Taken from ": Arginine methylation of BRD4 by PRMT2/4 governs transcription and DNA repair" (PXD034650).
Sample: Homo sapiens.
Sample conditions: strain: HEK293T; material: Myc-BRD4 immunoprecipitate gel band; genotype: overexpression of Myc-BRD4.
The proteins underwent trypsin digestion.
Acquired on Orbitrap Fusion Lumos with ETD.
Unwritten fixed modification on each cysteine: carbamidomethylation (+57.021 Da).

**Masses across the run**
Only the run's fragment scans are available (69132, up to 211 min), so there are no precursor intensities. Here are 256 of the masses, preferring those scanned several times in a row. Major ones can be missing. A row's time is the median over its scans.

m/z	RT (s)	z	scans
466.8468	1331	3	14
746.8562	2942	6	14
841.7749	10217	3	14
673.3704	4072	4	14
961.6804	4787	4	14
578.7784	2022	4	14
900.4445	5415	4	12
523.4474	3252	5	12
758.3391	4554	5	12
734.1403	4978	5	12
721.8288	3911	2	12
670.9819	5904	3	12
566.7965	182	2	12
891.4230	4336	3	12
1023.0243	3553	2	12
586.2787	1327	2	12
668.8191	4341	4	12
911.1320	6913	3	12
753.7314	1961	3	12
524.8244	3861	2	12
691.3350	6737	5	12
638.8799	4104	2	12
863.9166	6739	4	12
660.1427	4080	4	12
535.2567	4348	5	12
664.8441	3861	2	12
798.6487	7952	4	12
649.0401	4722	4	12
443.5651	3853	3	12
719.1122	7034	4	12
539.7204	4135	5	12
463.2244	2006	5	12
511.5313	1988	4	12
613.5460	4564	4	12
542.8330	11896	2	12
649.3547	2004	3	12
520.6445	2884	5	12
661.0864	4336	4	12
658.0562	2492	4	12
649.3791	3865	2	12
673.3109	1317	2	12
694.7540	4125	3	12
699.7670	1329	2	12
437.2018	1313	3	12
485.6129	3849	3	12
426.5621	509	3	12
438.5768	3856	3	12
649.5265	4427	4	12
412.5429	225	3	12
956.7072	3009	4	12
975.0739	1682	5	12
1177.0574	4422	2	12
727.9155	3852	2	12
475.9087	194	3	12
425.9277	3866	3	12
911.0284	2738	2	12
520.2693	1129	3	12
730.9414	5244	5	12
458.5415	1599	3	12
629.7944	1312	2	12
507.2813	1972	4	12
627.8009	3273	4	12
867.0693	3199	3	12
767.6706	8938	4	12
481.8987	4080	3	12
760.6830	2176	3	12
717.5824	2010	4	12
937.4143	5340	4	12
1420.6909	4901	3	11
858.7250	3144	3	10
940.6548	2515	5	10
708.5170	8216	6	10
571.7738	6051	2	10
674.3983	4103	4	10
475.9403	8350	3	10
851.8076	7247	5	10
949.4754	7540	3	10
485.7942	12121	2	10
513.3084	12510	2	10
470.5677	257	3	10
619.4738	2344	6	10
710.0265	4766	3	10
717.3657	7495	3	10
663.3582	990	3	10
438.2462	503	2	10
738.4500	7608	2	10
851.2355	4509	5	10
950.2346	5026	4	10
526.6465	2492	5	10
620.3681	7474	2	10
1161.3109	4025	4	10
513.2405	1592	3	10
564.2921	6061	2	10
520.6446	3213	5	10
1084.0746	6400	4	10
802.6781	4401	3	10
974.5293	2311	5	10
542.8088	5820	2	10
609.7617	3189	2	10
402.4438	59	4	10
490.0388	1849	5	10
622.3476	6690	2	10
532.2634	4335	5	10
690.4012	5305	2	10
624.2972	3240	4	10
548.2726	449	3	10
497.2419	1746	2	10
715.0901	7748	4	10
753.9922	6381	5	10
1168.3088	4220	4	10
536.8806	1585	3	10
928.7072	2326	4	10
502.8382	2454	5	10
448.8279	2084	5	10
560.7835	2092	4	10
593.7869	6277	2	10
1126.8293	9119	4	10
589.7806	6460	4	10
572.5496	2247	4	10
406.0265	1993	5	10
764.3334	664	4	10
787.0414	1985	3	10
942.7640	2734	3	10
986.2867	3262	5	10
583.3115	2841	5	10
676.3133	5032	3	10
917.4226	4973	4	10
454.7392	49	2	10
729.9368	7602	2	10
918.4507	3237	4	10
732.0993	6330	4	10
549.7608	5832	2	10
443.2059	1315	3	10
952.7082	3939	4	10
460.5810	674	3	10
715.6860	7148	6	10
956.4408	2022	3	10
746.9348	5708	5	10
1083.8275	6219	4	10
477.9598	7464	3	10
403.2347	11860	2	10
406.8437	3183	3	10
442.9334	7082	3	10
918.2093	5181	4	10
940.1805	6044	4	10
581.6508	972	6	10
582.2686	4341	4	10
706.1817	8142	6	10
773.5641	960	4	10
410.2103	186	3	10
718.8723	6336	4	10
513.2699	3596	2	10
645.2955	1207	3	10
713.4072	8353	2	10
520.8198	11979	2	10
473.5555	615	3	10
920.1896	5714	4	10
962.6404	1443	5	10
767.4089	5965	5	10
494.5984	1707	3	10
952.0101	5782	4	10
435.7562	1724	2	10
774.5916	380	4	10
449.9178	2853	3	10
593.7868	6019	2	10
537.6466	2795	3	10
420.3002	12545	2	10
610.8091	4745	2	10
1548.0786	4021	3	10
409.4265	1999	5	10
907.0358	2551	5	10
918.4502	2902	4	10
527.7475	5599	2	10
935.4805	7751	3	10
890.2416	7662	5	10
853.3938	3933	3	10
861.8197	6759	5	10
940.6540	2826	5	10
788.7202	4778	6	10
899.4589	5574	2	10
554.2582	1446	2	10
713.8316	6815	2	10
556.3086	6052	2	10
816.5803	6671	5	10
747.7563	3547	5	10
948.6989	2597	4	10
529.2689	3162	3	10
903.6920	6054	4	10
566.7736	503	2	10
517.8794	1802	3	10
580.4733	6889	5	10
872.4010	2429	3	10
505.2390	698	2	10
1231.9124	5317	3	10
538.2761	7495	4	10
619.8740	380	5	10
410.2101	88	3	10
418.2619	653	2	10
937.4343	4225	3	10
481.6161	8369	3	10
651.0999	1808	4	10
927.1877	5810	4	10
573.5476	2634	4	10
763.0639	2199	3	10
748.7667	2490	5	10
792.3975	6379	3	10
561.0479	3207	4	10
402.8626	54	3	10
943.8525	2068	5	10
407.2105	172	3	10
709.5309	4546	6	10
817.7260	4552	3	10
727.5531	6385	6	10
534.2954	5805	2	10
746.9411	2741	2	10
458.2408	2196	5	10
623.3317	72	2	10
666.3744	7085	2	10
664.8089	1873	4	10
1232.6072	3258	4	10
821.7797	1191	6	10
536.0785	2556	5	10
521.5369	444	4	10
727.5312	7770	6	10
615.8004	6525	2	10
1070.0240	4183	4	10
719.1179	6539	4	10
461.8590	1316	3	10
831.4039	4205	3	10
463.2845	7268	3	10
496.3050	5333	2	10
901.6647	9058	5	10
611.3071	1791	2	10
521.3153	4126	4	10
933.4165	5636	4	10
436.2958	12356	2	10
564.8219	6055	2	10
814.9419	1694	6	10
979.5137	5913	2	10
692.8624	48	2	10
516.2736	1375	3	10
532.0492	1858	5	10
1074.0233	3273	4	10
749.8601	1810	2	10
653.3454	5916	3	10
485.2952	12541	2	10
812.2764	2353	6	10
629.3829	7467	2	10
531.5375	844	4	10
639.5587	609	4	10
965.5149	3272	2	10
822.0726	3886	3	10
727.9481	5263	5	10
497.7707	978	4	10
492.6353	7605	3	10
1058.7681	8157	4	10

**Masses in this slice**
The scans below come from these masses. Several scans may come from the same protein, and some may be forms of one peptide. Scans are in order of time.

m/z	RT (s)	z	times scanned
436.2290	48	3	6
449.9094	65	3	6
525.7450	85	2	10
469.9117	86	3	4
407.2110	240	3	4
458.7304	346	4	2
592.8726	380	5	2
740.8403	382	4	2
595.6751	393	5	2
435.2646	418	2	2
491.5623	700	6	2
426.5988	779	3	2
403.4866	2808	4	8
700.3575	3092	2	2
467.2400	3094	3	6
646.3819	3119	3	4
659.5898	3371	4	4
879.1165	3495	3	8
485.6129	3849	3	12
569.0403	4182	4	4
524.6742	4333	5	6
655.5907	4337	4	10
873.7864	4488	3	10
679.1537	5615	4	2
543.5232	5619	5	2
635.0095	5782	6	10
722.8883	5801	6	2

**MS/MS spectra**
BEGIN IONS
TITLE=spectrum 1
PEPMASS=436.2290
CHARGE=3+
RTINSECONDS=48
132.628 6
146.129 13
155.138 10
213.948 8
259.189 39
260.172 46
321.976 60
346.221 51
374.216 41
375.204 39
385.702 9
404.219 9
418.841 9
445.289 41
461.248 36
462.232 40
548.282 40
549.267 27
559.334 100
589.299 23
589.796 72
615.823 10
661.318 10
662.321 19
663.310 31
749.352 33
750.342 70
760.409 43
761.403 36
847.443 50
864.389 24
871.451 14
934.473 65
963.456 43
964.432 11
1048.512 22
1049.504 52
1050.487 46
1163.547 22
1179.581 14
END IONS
Assigned peaks: z2 at 259.189, z3 at 346.221, z4 at 445.289, z5 at 559.334, z7 at 760.409, z8 at 847.443, z9 at 934.473, z10 at 1048.512, c1 at 146.129, c2 at 260.172, c3 at 374.216, c4 at 461.248, c5 at 548.282, c6 at 662.321, c7 at 749.352, c10 at 1049.504, c11++ at 589.299, c6-H at 661.318
Rank 1: KNNSSNSNVSKK
Certainty: 0.99
Could also be: none in contention

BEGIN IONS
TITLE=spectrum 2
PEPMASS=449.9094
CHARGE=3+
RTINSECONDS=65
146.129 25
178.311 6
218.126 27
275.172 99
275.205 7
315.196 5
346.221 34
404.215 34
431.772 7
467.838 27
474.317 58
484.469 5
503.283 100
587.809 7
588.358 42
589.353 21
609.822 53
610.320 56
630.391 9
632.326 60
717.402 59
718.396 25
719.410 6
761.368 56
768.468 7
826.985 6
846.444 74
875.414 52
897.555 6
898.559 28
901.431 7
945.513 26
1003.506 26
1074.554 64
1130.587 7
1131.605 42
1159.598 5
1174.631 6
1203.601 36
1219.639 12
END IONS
Assigned peaks: z2 at 218.126, z3 at 346.221, z4 at 474.317, z5 at 588.358, z6 at 717.402, z7 at 846.444, z8 at 945.513, z9 at 1074.554, z10 at 1203.601, c1 at 146.129, c2 at 275.172, c3 at 404.215, c4 at 503.283, c5 at 632.326, c6 at 761.368, c7 at 875.414, c8 at 1003.506, c9 at 1131.605, c10++ at 609.822, c9-H at 1130.587, c10++ M+1 at 610.320
Rank 1: KEEVEENKKSK
Certainty: 0.99
Could also be: none in contention

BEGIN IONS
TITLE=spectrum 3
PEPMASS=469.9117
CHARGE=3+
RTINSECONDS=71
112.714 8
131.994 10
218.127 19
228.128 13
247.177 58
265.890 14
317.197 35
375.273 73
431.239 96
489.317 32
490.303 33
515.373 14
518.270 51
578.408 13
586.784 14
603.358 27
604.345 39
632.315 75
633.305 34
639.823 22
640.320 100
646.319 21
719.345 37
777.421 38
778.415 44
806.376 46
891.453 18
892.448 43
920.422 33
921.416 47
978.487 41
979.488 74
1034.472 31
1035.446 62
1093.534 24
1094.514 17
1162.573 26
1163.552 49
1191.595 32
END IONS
Assigned peaks: z2 at 218.127, z3 at 317.197, z4 at 431.239, z5 at 518.270, z6 at 632.315, z7 at 719.345, z8 at 806.376, z9 at 920.422, z10 at 1034.472, z11 at 1162.573, c2 at 247.177, c3 at 375.273, c4 at 489.317, c5 at 603.358, c7 at 777.421, c8 at 891.453, c9 at 978.487, c11 at 1191.595, c12++ at 639.823
Rank 1: TKKNNSSNSNVSK
Certainty: 0.99
Could also be: none in contention

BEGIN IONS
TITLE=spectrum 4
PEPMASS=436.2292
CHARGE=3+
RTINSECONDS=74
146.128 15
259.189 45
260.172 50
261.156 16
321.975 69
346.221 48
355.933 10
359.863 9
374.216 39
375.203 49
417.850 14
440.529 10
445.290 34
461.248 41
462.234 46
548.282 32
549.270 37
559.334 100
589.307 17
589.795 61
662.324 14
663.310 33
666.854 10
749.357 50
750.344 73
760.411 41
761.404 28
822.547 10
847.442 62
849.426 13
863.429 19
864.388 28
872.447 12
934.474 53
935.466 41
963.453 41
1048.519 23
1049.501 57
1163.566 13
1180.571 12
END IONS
The same precursor as scan 1 and at about the same time. The peaks in common include scan 1's z2, z3, z4, z5, z7, z8, z9 and z10.
Assigned peaks: z2 at 259.189, z3 at 346.221, z4 at 445.290, z5 at 559.334, z7 at 760.411, z8 at 847.442, z9 at 934.474, z10 at 1048.519, c1 at 146.128, c2 at 260.172, c3 at 374.216, c4 at 461.248, c5 at 548.282, c6 at 662.324, c7 at 749.357, c10 at 1049.501, c11++ at 589.307, z11+H at 1163.566
Rank 1: KNNSSNSNVSKK
Certainty: 0.99
Could also be: none in contention

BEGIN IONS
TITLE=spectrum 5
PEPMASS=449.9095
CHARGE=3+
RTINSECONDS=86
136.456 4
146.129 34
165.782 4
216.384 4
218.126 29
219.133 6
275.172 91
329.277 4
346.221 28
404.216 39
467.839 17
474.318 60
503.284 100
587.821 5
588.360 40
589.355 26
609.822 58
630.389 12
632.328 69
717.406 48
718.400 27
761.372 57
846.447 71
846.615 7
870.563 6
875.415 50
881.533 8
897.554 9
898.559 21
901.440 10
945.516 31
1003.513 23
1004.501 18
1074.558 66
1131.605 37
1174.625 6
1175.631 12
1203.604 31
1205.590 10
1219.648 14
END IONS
The same precursor as scan 2 and at about the same time. The peaks in common include that scan's z3, z4, z5, z6, z7, z8, z9 and z10.
Assigned peaks: z2 at 218.126, z3 at 346.221, z4 at 474.318, z5 at 588.360, z6 at 717.406, z7 at 846.447, z8 at 945.516, z9 at 1074.558, z10 at 1203.604, c1 at 146.129, c2 at 275.172, c3 at 404.216, c4 at 503.284, c5 at 632.328, c6 at 761.372, c7 at 875.415, c8 at 1003.513, c9 at 1131.605, c10++ at 609.822, z2+H at 219.133
Rank 1: KEEVEENKKSK
Certainty: 0.99
Could also be: none in contention

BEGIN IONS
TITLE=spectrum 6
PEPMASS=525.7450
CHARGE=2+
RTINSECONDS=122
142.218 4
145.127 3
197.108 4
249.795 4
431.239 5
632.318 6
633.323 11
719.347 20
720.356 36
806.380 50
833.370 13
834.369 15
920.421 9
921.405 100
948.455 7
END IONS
Against scan 3, this peptide measures about 357.24 Da lighter. Recurring here: that scan's z4, z6, z7, z8 and z9. Shifted by that mass: that scan's c11 to 834.369 (c8 here).
Assigned peaks: z4 at 431.239, z6 at 632.318, z7 at 719.347, z8 at 806.380, z9 at 920.421, c8 at 834.369, c9 at 921.405, z6+H at 633.323, z7+H at 720.356, c8-H at 833.370
Rank 1: NNSSNSNVSK
Certainty: 0.99
Could also be: none in contention

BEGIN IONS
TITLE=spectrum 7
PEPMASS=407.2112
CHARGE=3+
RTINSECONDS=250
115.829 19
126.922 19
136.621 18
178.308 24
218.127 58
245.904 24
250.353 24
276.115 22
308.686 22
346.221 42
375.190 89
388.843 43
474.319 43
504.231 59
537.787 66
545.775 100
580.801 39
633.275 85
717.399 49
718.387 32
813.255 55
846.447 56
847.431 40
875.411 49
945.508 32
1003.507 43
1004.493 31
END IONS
Compared with scan 2, this peptide measures about 128.09 Da lighter. Shared peaks include scan 2's z2, z3, z4, z6, z7 and z8. Moved by the same mass: that scan's c3 to 276.115 (c2 here), c4 to 375.190 (c3 here), c5 to 504.231 (c4 here), c6 to 633.275 (c5 here), c8 to 875.411 (c7 here).
Assigned peaks: z2 at 218.127, z3 at 346.221, z4 at 474.319, z6 at 717.399, z7 at 846.447, z8 at 945.508, z9++ at 537.787, c2 at 276.115, c3 at 375.190, c4 at 504.231, c5 at 633.275, c7 at 875.411, c8 at 1003.507, c9++ at 545.775
Rank 1: EEVEENKKSK
Certainty: 0.99
Could also be: none in contention

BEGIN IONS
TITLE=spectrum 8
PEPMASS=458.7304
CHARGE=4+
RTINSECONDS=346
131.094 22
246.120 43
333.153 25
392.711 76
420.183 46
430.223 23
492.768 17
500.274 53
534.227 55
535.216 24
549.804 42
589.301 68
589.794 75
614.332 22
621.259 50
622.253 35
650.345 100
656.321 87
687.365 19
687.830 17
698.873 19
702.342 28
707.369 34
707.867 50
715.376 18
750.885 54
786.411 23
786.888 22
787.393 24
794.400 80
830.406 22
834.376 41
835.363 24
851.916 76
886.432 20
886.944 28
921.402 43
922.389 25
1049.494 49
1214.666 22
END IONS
Assigned peaks: z1 at 131.094, z4 at 430.223, z6 at 656.321, z7++ at 392.711, z9++ at 500.274, z10++ at 549.804, z12++ at 650.345, z13++ at 707.369, z14++ at 750.885, z15++ at 794.400, c2 at 246.120, c3 at 333.153, c4 at 420.183, c5 at 534.227, c6 at 621.259, c8 at 834.376, c9 at 921.402, c10 at 1049.494, c11++ at 589.301, c13++ at 702.342, c16++ at 851.916, z13++ M+1 at 707.867
Rank 1: NNSSNSNVSKKEPAPMK
Certainty: 0.99
Could also be: none in contention

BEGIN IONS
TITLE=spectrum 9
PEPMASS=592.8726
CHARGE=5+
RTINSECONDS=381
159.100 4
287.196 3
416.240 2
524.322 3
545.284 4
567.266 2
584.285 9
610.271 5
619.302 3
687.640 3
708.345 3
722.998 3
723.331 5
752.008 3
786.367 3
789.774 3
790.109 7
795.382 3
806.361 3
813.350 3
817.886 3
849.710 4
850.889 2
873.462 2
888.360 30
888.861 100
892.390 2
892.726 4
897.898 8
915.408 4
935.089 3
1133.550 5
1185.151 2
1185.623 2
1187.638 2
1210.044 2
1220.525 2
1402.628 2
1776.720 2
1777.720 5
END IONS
Assigned peaks: z1 at 159.100, z2 at 287.196, z3 at 416.240, z4 at 545.284, z5 at 708.345, z6 at 795.382, z9++ at 584.285, z14+++ at 610.271, z19+++ at 813.350, c5 at 524.322, c10 at 1133.550, c14++ at 817.886, c15++ at 897.898, c18+++ at 722.998, c19+++ at 752.008, c20+++ at 806.361, c22+++ at 892.390, c23+++ at 935.089, c18+++ M+1 at 723.331, c22+++ M+1 at 892.726
Rank 1: SKPPPTYESEEEDKCKPM[+15.9949]SYEEKR
Certainty: 0.90
Could also be: none in contention

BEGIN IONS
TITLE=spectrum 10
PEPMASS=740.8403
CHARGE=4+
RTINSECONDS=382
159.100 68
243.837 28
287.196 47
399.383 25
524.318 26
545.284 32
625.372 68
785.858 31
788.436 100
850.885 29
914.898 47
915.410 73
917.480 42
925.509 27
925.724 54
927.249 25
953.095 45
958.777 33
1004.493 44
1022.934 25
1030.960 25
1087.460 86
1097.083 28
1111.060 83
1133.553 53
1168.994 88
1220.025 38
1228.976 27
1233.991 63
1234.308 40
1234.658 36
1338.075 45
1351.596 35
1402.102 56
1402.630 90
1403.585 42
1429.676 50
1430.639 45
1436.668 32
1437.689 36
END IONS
Same neutral mass as scan 9, at another charge and at about the same time. Recurring here: scan 9's c5, c10, z1, z2 and z4.
Assigned peaks: z1 at 159.100, z2 at 287.196, z4 at 545.284, z12++ at 785.858, z14++ at 914.898, z16++ at 1022.934, z17++ at 1087.460, z18++ at 1168.994, z23+++ at 953.095, c5 at 524.318, c6 at 625.372, c7 at 788.436, c8 at 917.480, c9 at 1004.493, c10 at 1133.553, c22++ at 1338.075, c23++ at 1402.102
Rank 1: SKPPPTYESEEEDKCKPM[+15.9949]SYEEKR
Certainty: 0.90
Could also be: none in contention

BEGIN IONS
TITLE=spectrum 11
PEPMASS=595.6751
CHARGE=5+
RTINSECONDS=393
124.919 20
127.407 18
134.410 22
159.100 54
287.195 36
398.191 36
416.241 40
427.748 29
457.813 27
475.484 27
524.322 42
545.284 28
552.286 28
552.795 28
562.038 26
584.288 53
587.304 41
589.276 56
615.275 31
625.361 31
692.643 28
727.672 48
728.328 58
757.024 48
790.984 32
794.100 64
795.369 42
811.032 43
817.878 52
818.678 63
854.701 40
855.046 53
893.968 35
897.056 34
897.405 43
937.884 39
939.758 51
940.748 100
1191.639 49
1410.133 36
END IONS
Assigned peaks: z1 at 159.100, z2 at 287.195, z3 at 416.241, z4 at 545.284, z6 at 795.369, z6++ at 398.191, z9++ at 584.288, c5 at 524.322, c6 at 625.361, c18+++ at 727.672, c20+++ at 811.032, c22+++ at 897.056, c23+++ at 939.758
Rank 1: SKPPPTYESEEEDK[+14.0157]CKPM[+15.9949]SYEEKR
Certainty: 0.20
Could also be: SKPPPTYESEEEDKCK[+14.0157]PM[+15.9949]SYEEKR 0.10
The fragments leave the site open.

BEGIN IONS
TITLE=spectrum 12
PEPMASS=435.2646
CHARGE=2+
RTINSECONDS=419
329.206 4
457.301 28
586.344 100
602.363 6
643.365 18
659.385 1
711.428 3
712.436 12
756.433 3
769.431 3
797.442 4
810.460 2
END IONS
Assigned peaks: y5 at 602.363, y6 at 659.385, y7 at 756.433, z3 at 329.206, z4 at 457.301, z5 at 586.344, z6 at 643.365, c7 at 712.436, c7-H at 711.428
Rank 1: LPGEKLGR
Certainty: 0.99
Could also be: none in contention

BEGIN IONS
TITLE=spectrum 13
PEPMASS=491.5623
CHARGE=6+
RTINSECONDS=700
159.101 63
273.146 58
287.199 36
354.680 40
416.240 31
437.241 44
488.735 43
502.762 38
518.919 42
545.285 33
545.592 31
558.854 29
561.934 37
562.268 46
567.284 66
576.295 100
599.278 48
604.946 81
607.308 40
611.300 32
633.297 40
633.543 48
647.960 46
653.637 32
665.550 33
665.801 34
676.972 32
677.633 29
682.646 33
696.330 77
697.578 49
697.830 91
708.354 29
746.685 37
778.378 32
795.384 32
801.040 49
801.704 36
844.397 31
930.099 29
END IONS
Relative to scan 9, the neutral mass is about 16.00 Da lighter. Recurring here: scan 9's z1, z2, z3, z4, z5 and z6. Shifted by that mass, divided by the ion's charge: scan 9's c19+++ to 746.685, c20+++ to 801.040, z9++ to 576.295, z14+++ to 604.946.
Assigned peaks: z1 at 159.101, z2 at 287.199, z3 at 416.240, z4 at 545.285, z4++ at 273.146, z5 at 708.354, z5++ at 354.680, z6 at 795.384, z9++ at 576.295, z12+++ at 518.919, z13+++ at 561.934, z14+++ at 604.946, z15+++ at 647.960, z16+++ at 676.972, c9++ at 502.762, c10++ at 567.284, c12++ at 696.330, c14+++ at 545.592, c19+++ at 746.685, c20+++ at 801.040, z13+++ M+1 at 562.268
Rank 1: SKPPPTYESEEEDKCKPMSYEEKR
Certainty: 0.99
Could also be: none in contention

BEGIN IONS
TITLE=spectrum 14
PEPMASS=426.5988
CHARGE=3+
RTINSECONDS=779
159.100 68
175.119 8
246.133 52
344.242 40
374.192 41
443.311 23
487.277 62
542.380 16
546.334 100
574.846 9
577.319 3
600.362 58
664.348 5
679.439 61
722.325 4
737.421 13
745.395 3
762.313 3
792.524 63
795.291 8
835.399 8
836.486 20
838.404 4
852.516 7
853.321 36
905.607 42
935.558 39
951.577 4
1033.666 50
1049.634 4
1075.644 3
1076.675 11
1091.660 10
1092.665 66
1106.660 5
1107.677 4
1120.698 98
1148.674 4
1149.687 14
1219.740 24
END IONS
Assigned peaks: y1 at 175.119, y8 at 951.577, y9 at 1107.677, z1 at 159.100, z2 at 246.133, z3 at 374.192, z4 at 487.277, z5 at 600.362, z6 at 737.421, z7 at 836.486, z8 at 935.558, z9 at 1091.660, z9++ at 546.334, z10 at 1148.674, z10++ at 574.846, c3 at 344.242, c4 at 443.311, c5 at 542.380, c6 at 679.439, c7 at 792.524, c8 at 905.607, c9 at 1033.666, c10 at 1120.698, z9+H at 1092.665, z10+H at 1149.687
Rank 1: LGRVVHIIQSR
Certainty: 0.99
Could also be: none in contention

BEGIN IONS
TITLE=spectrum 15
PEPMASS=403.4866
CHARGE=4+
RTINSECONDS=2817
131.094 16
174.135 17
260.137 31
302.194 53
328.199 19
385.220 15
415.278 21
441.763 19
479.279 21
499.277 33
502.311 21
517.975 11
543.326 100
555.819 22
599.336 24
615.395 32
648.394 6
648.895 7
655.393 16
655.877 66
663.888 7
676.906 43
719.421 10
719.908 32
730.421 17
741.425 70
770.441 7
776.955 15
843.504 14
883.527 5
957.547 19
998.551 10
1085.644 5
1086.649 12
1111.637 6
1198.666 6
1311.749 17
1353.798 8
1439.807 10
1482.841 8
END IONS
Assigned peaks: z1 at 131.094, z2 at 260.137, z6 at 655.393, z6++ at 328.199, z7++ at 385.220, z8++ at 441.763, z9++ at 499.277, z10++ at 555.819, z11++ at 599.336, z12++ at 655.877, z13++ at 719.908, c1 at 174.135, c2 at 302.194, c3 at 415.278, c4 at 502.311, c5 at 615.395, c6 at 730.421, c7 at 843.504, c8 at 957.547, c8++ at 479.279, c9 at 1085.644, c9++ at 543.326, c11++ at 648.394, c12++ at 676.906, c13++ at 741.425, z7+H at 770.441, z8+H at 883.527, z9+H at 998.551, z10+H at 1111.637, z11+H at 1198.666, z12+H at 1311.749, z13+H at 1439.807, c11++ M+1 at 648.895
Rank 1: RQLSLDINKLPGEK
Certainty: 0.99
Could also be: none in contention

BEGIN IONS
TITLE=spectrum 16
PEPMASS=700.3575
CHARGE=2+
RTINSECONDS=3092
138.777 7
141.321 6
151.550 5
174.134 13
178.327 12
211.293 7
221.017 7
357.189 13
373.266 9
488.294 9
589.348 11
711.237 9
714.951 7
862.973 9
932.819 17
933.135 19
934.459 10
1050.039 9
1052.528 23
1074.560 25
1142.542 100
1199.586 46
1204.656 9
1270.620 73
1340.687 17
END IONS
Assigned peaks: z9 at 1142.542, c8 at 1052.528, c9 at 1199.586, c10 at 1270.620
Rank 1: LQDVFEM[+15.9949]RFAK
Certainty: 0.90
Could also be: none in contention

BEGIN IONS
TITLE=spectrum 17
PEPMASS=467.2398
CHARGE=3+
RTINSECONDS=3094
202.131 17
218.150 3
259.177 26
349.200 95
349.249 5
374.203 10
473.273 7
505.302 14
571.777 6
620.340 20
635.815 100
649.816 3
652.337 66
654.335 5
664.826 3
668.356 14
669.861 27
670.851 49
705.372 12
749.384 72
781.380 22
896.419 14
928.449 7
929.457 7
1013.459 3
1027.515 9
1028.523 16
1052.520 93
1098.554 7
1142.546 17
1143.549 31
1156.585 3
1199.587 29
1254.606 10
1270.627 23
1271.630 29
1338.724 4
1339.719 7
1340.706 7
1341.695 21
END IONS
The same neutral mass as scan 16, in a different charge state and at about the same time. Recurring here: scan 16's c8, c9, c10 and z9.
Assigned peaks: y2 at 218.150, y5 at 668.356, z2 at 202.131, z3 at 349.200, z4 at 505.302, z5 at 652.337, z6 at 781.380, z7 at 928.449, z8 at 1027.515, z9 at 1142.546, z9++ at 571.777, c2 at 259.177, c3 at 374.203, c4 at 473.273, c5 at 620.340, c6 at 749.384, c7 at 896.419, c8 at 1052.520, c9 at 1199.587, c10 at 1270.627, c10++ at 635.815, z7+H at 929.457, z8+H at 1028.523, z9+H at 1143.549, c10 M+1 at 1271.630
Rank 1: LQDVFEM[+15.9949]RFAK
Certainty: 0.99
Could also be: none in contention

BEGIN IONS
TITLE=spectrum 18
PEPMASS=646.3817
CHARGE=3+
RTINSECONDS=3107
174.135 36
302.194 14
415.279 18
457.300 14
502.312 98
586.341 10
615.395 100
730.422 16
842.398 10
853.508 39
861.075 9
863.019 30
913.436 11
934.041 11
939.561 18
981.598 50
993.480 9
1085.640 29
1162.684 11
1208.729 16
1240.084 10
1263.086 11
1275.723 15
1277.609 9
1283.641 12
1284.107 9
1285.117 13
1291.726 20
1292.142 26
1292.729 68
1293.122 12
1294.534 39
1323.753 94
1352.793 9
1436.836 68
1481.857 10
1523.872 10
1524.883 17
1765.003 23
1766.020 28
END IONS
Relative to scan 15, this peptide measures about 326.21 Da heavier. Recurring here: scan 15's c1, c2, c3, c4, c5, c6 and c9. Moved by the same mass: that scan's z1 to 457.300 (z4 here), z2 to 586.341 (z5 here), z6 to 981.598 (z9 here).
Assigned peaks: z4 at 457.300, z5 at 586.341, z8 at 853.508, z9 at 981.598, z11 at 1208.729, z12 at 1323.753, z13 at 1436.836, z14 at 1523.872, z16 at 1765.003, c1 at 174.135, c2 at 302.194, c3 at 415.279, c4 at 502.312, c5 at 615.395, c6 at 730.422, c9 at 1085.640, c12 at 1352.793, c13 at 1481.857, z14+H at 1524.883, z16+H at 1766.020
Rank 1: RQLSLDINKLPGEKLGR
Certainty: 0.99
Could also be: none in contention

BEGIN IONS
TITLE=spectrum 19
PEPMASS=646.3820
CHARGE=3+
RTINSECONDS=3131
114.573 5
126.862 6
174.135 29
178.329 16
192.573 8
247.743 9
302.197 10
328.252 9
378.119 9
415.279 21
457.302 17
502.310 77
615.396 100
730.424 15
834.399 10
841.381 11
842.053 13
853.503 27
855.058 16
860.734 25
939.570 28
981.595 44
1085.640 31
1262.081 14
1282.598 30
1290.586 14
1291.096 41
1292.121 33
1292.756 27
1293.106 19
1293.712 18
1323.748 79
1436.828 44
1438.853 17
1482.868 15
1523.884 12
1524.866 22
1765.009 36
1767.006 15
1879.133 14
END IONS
The same precursor as scan 18 and at about the same time. The peaks in common include that scan's c9, z4, z8, z9, z12, z13, z14 and z16.
Assigned peaks: z4 at 457.302, z8 at 853.503, z9 at 981.595, z12 at 1323.748, z13 at 1436.828, z14 at 1523.884, z16 at 1765.009, c1 at 174.135, c2 at 302.197, c3 at 415.279, c4 at 502.310, c5 at 615.396, c6 at 730.424, c9 at 1085.640
Rank 1: RQLSLDINKLPGEKLGR
Certainty: 0.99
Could also be: none in contention

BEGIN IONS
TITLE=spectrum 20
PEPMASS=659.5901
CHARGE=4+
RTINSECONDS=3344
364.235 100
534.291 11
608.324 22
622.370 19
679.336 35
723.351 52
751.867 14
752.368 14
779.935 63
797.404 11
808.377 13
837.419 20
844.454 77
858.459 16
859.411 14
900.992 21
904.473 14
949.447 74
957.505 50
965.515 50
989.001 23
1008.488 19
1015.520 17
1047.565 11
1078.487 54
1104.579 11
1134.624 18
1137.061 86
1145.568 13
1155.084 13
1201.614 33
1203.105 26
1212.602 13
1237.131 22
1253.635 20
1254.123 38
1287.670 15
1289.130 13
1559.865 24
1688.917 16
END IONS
Assigned peaks: z6 at 622.370, z12 at 1134.624, z16++ at 779.935, z17++ at 844.454, z19++ at 957.505, z22++ at 1137.061, c3 at 364.235, c5 at 608.324, c6 at 723.351, c8 at 949.447, c9 at 1078.487, c13++ at 751.867, c23++ at 1203.105, c24++ at 1253.635, z16+H at 1559.865, z17+H at 1688.917, c13++ M+1 at 752.368
Rank 1: FAKM[+15.9949]PDEPEEPVVAVSSPAVPPPTK
Certainty: 0.90
Could also be: none in contention

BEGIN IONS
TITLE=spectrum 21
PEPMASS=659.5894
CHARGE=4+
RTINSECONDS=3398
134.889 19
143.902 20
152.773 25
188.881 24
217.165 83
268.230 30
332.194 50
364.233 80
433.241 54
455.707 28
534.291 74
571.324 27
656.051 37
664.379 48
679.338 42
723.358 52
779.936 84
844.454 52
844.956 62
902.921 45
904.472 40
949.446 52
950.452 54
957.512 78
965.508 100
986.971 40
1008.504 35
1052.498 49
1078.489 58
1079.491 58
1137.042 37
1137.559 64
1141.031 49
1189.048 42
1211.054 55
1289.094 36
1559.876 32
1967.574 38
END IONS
The same precursor as scan 20. The peaks in common include that scan's c3, c6, c8, c9, z16++, z17++, z19++ and z22++.
Assigned peaks: z16++ at 779.936, z17++ at 844.454, z19++ at 957.512, z22++ at 1137.042, c3 at 364.233, c6 at 723.358, c8 at 949.446, c9 at 1078.489, z16+H at 1559.876, z17++ M+1 at 844.956, c8 M+1 at 950.452, c9 M+1 at 1079.491
Rank 1: FAKM[+15.9949]PDEPEEPVVAVSSPAVPPPTK
Certainty: 0.60
Could also be: none in contention

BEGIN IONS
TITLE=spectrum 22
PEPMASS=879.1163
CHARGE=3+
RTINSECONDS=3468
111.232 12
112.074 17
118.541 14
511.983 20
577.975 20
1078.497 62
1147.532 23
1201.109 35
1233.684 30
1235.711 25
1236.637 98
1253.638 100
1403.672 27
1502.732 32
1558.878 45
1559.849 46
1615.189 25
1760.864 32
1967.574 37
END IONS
Assigned peaks: z16 at 1558.878, z23++ at 1201.109, z24++ at 1236.637, c9 at 1078.497, c12 at 1403.672, c13 at 1502.732, c24++ at 1253.638
Rank 1: FAKM[+15.9949]PDEPEEPVVAVSSPAVPPPTK
Certainty: 0.90
Could also be: none in contention

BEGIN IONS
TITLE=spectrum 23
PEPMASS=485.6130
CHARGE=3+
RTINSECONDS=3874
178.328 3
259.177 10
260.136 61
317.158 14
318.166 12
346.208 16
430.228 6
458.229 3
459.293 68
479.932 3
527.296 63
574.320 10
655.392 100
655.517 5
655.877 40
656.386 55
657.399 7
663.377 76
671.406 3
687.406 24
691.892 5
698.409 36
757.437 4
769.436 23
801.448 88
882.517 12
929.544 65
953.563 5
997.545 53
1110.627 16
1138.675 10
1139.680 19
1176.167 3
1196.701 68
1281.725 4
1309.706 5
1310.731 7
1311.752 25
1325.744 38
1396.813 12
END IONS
Relative to scan 15, this peptide measures about 156.10 Da lighter. Recurring here: that scan's z2, z6 and z12++. Shifted by that mass: scan 15's c3 to 259.177 (c2 here), c4 to 346.208 (c3 here), c5 to 459.293 (c4 here), c6 to 574.320 (c5 here), c7 to 687.406 (c6 here).
Assigned peaks: y4 at 430.228, y6 at 671.406, z2 at 260.136, z3 at 317.158, z5 at 527.296, z6 at 655.392, z7 at 769.436, z8 at 882.517, z9 at 997.545, z10 at 1110.627, z12++ at 655.877, c2 at 259.177, c3 at 346.208, c4 at 459.293, c5 at 574.320, c6 at 687.406, c7 at 801.448, c8 at 929.544, c10 at 1139.680, c11 at 1196.701, c12 at 1325.744, c12++ at 663.377, z3+H at 318.166, z12+H at 1311.752, c10-H at 1138.675
Rank 1: QLSLDINKLPGEK
Certainty: 0.99
Could also be: none in contention

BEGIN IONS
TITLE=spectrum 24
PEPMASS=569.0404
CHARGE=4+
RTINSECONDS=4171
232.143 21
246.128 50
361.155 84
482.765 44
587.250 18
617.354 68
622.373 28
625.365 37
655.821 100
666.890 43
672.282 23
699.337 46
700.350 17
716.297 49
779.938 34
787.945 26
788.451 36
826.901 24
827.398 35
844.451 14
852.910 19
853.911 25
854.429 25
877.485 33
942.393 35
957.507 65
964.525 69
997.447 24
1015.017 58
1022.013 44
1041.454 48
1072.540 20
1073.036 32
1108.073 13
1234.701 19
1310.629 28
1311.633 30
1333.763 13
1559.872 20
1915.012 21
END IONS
Against scan 20, the neutral mass is about 362.20 Da lighter. The peaks in common include scan 20's z6, z16++, z17++ and z19++. Shifted by that mass: scan 20's c5 to 246.128 (c2 here), c6 to 361.155 (c3 here), c8 to 587.250 (c5 here), c9 to 716.297 (c6 here).
Assigned peaks: z2 at 232.143, z6 at 622.373, z9 at 877.485, z10 at 964.525, z10++ at 482.765, z13++ at 617.354, z14++ at 666.890, z16++ at 779.938, z17++ at 844.451, z19++ at 957.507, z20++ at 1015.017, c2 at 246.128, c3 at 361.155, c5 at 587.250, c6 at 716.297, c8 at 942.393, c9 at 1041.454, c12 at 1310.629, z13+H at 1234.701, z16+H at 1559.872, z19+H at 1915.012, c12 M+1 at 1311.633
Rank 1: MPDEPEEPVVAVSSPAVPPPTK
Certainty: 0.90
Could also be: none in contention

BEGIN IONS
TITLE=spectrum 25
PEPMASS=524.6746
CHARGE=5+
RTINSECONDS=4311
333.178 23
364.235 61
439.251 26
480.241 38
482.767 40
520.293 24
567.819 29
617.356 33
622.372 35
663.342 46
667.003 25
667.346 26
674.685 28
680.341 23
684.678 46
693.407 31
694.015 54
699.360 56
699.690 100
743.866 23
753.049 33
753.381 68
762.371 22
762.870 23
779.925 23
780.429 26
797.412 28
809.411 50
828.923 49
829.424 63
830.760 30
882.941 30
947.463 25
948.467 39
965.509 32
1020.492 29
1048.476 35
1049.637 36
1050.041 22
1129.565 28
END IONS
Against scan 20, this peptide measures about 15.99 Da lighter. The peaks in common include that scan's c3 and z6. Shifted by that mass, divided by the ion's charge: scan 20's c13++ to 743.866.
Assigned peaks: z6 at 622.372, z7 at 693.407, z9++ at 439.251, z10++ at 482.767, z12++ at 567.819, z13++ at 617.356, c3 at 364.235, c13++ at 743.866, c15++ at 828.923, c15++ M+1 at 829.424
Rank 1: FAKMPDEPEEPVVAVSSPAVPPPTK
Certainty: 0.90
Could also be: none in contention

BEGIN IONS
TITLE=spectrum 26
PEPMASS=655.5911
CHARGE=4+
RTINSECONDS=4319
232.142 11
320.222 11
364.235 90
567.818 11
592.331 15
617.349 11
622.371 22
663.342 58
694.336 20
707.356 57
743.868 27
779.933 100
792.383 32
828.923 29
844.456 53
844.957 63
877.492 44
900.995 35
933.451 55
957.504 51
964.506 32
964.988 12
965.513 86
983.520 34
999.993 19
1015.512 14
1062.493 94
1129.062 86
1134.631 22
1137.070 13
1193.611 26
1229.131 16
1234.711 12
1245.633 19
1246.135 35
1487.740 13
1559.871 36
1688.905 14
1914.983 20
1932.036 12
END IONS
Same neutral mass as scan 25, at another charge and at about the same time. Recurring here: scan 25's c3, c13++, c15++, z6, z12++ and z13++.
Assigned peaks: z2 at 232.142, z6 at 622.371, z9 at 877.492, z12 at 1134.631, z12++ at 567.818, z13++ at 617.349, z16++ at 779.933, z17++ at 844.456, z19++ at 957.504, z22++ at 1129.062, c3 at 364.235, c5 at 592.331, c6 at 707.356, c8 at 933.451, c9 at 1062.493, c12++ at 694.336, c13++ at 743.868, c15++ at 828.923, c19++ at 999.993, c24++ at 1245.633, z13+H at 1234.711, z16+H at 1559.871, z17+H at 1688.905, z17++ M+1 at 844.957, c24++ M+1 at 1246.135
Rank 1: FAKMPDEPEEPVVAVSSPAVPPPTK
Certainty: 0.99
Could also be: none in contention

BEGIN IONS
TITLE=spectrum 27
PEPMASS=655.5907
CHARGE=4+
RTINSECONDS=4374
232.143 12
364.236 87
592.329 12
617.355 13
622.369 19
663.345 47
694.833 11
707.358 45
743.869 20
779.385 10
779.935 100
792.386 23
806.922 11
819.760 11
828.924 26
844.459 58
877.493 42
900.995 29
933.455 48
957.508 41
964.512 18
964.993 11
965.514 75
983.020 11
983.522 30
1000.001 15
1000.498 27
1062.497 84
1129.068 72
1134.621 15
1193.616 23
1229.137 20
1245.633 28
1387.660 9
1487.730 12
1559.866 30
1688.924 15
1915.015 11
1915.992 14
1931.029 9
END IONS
Same precursor as scan 26. The peaks in common include scan 26's z6, z9, z12, z13++, z16++, z17++, z19++ and z22++.
Assigned peaks: z2 at 232.143, z6 at 622.369, z9 at 877.493, z12 at 1134.621, z13++ at 617.355, z16++ at 779.935, z17++ at 844.459, z19++ at 957.508, z22++ at 1129.068, c3 at 364.236, c5 at 592.329, c6 at 707.358, c8 at 933.455, c9 at 1062.497, c12 at 1387.660, c13++ at 743.869, c14++ at 779.385, c15++ at 828.924, c19++ at 1000.001, c24++ at 1245.633, z16+H at 1559.866, z17+H at 1688.924, z19+H at 1915.015, c19++ M+1 at 1000.498
Rank 1: FAKMPDEPEEPVVAVSSPAVPPPTK
Certainty: 0.99
Could also be: none in contention

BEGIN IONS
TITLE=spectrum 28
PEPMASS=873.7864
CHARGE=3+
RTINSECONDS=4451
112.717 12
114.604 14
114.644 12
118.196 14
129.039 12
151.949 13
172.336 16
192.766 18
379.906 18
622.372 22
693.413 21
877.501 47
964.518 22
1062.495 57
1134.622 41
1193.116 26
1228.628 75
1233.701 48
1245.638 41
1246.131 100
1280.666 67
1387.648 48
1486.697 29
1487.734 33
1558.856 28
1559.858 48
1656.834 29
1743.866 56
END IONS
Same neutral mass as scan 26, in a different charge state, but 2 min later. Shared peaks include scan 26's c9, c24++, z6, z9 and z12.
Assigned peaks: z6 at 622.372, z7 at 693.413, z9 at 877.501, z10 at 964.518, z12 at 1134.622, z13 at 1233.701, z16 at 1558.856, z23++ at 1193.116, z24++ at 1228.628, c9 at 1062.495, c12 at 1387.648, c15 at 1656.834, c16 at 1743.866, c24++ at 1245.638, c24++ M+1 at 1246.131, z16 M+1 at 1559.858
Rank 1: FAKMPDEPEEPVVAVSSPAVPPPTK
Certainty: 0.90
Could also be: none in contention

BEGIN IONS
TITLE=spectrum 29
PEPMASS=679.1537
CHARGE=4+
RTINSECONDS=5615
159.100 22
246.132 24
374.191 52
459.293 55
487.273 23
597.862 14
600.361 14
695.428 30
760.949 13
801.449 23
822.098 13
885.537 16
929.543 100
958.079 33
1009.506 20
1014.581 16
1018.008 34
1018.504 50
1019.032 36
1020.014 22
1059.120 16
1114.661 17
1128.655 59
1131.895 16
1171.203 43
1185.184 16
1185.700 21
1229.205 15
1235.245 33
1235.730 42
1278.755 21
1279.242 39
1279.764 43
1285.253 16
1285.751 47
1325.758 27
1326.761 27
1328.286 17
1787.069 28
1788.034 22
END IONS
Against scan 23, this peptide measures about 1258.77 Da heavier. Shared peaks include scan 23's c4, c7, c8 and c12. Shifted by that mass, divided by the ion's charge: scan 23's z12++ to 1285.253 (z23++ here).
Assigned peaks: z1 at 159.100, z2 at 246.132, z3 at 374.191, z4 at 487.273, z5 at 600.361, z12++ at 695.428, z18++ at 1014.581, z20++ at 1128.655, z21++ at 1185.184, z23++ at 1285.253, c4 at 459.293, c7 at 801.449, c8 at 929.543, c12 at 1325.758, c20++ at 1114.661, c21++ at 1171.203, c22++ at 1235.245, c23++ at 1278.755, z16+H at 1787.069, z23++ M+1 at 1285.751, c12 M+1 at 1326.761
Rank 1: QLSLDINKLPGEKLGRVVHIIQSR
Certainty: 0.99
Could also be: none in contention

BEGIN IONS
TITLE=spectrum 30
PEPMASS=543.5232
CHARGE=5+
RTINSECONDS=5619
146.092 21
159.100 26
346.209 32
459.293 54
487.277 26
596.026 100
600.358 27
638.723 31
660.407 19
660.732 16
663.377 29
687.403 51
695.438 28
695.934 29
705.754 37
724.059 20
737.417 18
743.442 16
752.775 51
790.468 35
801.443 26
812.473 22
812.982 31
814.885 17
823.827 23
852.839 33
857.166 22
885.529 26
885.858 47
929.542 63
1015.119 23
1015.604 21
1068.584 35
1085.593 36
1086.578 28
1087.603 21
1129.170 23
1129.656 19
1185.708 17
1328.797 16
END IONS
The same neutral mass as scan 29, in a different charge state and at about the same time. Recurring here: scan 29's c4, c7, c8, z1, z4, z5 and z12++.
Assigned peaks: z1 at 159.100, z4 at 487.277, z5 at 600.358, z6 at 737.417, z12++ at 695.438, z16+++ at 596.026, z17+++ at 638.723, z20+++ at 752.775, z21+++ at 790.468, z23+++ at 857.166, c1 at 146.092, c3 at 346.209, c4 at 459.293, c6 at 687.403, c7 at 801.443, c8 at 929.542, c12++ at 663.377, c15++ at 812.473, c19+++ at 705.754, c20+++ at 743.442, c22+++ at 823.827, c23+++ at 852.839, z12++ M+1 at 695.934
Rank 1: QLSLDINKLPGEKLGRVVHIIQSR
Certainty: 0.99
Could also be: none in contention

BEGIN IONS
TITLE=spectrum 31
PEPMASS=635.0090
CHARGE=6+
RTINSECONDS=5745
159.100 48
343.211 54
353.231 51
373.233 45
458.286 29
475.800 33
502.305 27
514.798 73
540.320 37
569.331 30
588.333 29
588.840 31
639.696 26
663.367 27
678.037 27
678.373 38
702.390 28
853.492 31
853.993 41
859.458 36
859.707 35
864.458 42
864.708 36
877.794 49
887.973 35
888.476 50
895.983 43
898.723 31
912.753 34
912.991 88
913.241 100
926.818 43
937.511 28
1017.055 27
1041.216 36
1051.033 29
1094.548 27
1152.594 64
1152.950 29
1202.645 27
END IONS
Assigned peaks: z1 at 159.100, z3 at 373.233, z6++ at 343.211, z9++ at 514.798, z10++ at 588.333, z12++ at 702.390, z15++ at 887.973, z18++ at 1051.033, z19++ at 1094.548, c3 at 353.231, c8++ at 475.800, c9++ at 540.320, c13+++ at 502.305, c15++ at 853.492, c15+++ at 569.331, c17+++ at 639.696, c18+++ at 678.037, c23+++ at 877.794, c24+++ at 926.818, c27+++ at 1041.216, z10++ M+1 at 588.840, c18+++ M+1 at 678.373, c15++ M+1 at 853.993, z15++ M+1 at 888.476
Rank 1: VVHIIQSREPSLKNSNPDEIEIDFETLKPSTLR
Certainty: 0.90
Could also be: none in contention

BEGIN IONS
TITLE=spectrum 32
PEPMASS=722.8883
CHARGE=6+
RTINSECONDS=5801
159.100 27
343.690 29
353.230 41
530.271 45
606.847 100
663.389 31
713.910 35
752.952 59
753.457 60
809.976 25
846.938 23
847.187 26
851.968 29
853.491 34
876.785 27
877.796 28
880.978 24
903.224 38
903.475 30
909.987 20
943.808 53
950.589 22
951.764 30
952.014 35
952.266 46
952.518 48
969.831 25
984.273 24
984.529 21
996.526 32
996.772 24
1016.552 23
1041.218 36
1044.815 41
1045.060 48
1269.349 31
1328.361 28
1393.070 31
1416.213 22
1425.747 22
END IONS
Compared with scan 31, the neutral mass is about 527.28 Da heavier. Recurring here: scan 31's c3, c15++, c23+++, c27+++ and z1. Shifted by that mass, divided by the ion's charge: that scan's z6++ to 606.847 (z10++ here), z10++ to 851.968 (z14++ here).
Assigned peaks: z1 at 159.100, z4 at 530.271, z5++ at 343.690, z10++ at 606.847, z11++ at 663.389, z12++ at 713.910, z14++ at 851.968, z22+++ at 876.785, z24+++ at 943.808, c3 at 353.230, c8 at 950.589, c13++ at 752.952, c14++ at 809.976, c15++ at 853.491, c18++ at 1016.552, c23+++ at 877.796, c25+++ at 969.831, c27+++ at 1041.218, c13++ M+1 at 753.457
Rank 1: VVHIIQSREPSLKNSNPDEIEIDFETLKPSTLRELER
Certainty: 0.90
Could also be: none in contention

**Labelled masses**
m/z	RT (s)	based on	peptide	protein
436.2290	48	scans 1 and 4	KNNSSNSNVSKK	BRD4
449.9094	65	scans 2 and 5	KEEVEENKKSK	BRD4
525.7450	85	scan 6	NNSSNSNVSK	BRD4
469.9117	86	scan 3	TKKNNSSNSNVSK	BRD4
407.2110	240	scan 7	EEVEENKKSK	BRD4
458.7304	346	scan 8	NNSSNSNVSKKEPAPMK	BRD4
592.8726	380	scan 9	SKPPPTYESEEEDKCKPM[+15.9949]SYEEKR	BRD4
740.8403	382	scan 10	SKPPPTYESEEEDKCKPM[+15.9949]SYEEKR	BRD4
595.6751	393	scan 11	SKPPPTYESEEEDK[+14.0157]CKPM[+15.9949]SYEEKR (only a guess)	BRD4, if the peptide is right
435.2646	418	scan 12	LPGEKLGR	BRD4 (or a close relative)
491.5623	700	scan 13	SKPPPTYESEEEDKCKPMSYEEKR	BRD4
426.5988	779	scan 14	LGRVVHIIQSR	BRD4 (or a close relative)
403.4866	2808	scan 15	RQLSLDINKLPGEK	BRD4 (or a close relative)
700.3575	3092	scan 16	LQDVFEM[+15.9949]RFAK	BRD4 (or a close relative)
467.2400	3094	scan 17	LQDVFEM[+15.9949]RFAK	BRD4 (or a close relative)
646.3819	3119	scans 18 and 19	RQLSLDINKLPGEKLGR	BRD4 (or a close relative)
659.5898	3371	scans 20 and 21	FAKM[+15.9949]PDEPEEPVVAVSSPAVPPPTK	BRD4
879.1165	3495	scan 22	FAKM[+15.9949]PDEPEEPVVAVSSPAVPPPTK	BRD4
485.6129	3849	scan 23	QLSLDINKLPGEK	BRD4 (or a close relative)
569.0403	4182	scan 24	MPDEPEEPVVAVSSPAVPPPTK	BRD4
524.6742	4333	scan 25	FAKMPDEPEEPVVAVSSPAVPPPTK	BRD4
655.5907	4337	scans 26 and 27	FAKMPDEPEEPVVAVSSPAVPPPTK	BRD4
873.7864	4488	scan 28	FAKMPDEPEEPVVAVSSPAVPPPTK	BRD4
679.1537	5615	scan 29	QLSLDINKLPGEKLGRVVHIIQSR	BRD4
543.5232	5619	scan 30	QLSLDINKLPGEKLGRVVHIIQSR	BRD4
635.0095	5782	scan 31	VVHIIQSREPSLKNSNPDEIEIDFETLKPSTLR	BRD4
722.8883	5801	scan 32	VVHIIQSREPSLKNSNPDEIEIDFETLKPSTLRELER	BRD4

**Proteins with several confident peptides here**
- Scans 1, 2, 3, 4, 5, 6, 7, 8, 9, 10, 12, 13, 14, 15, 16, 17, 18, 19, 20, 22, 23, 24, 25, 26, 27, 28, 29, 30, 31 and 32: 18 peptides of Bromodomain-containing protein 4 (BRD4, O60885). These scans cover residues 446-478, 554-564 and 573-669 of its 1362 residues. 6 of the peptides could also come from a close relative. Scans 11 and 21 may belong here too.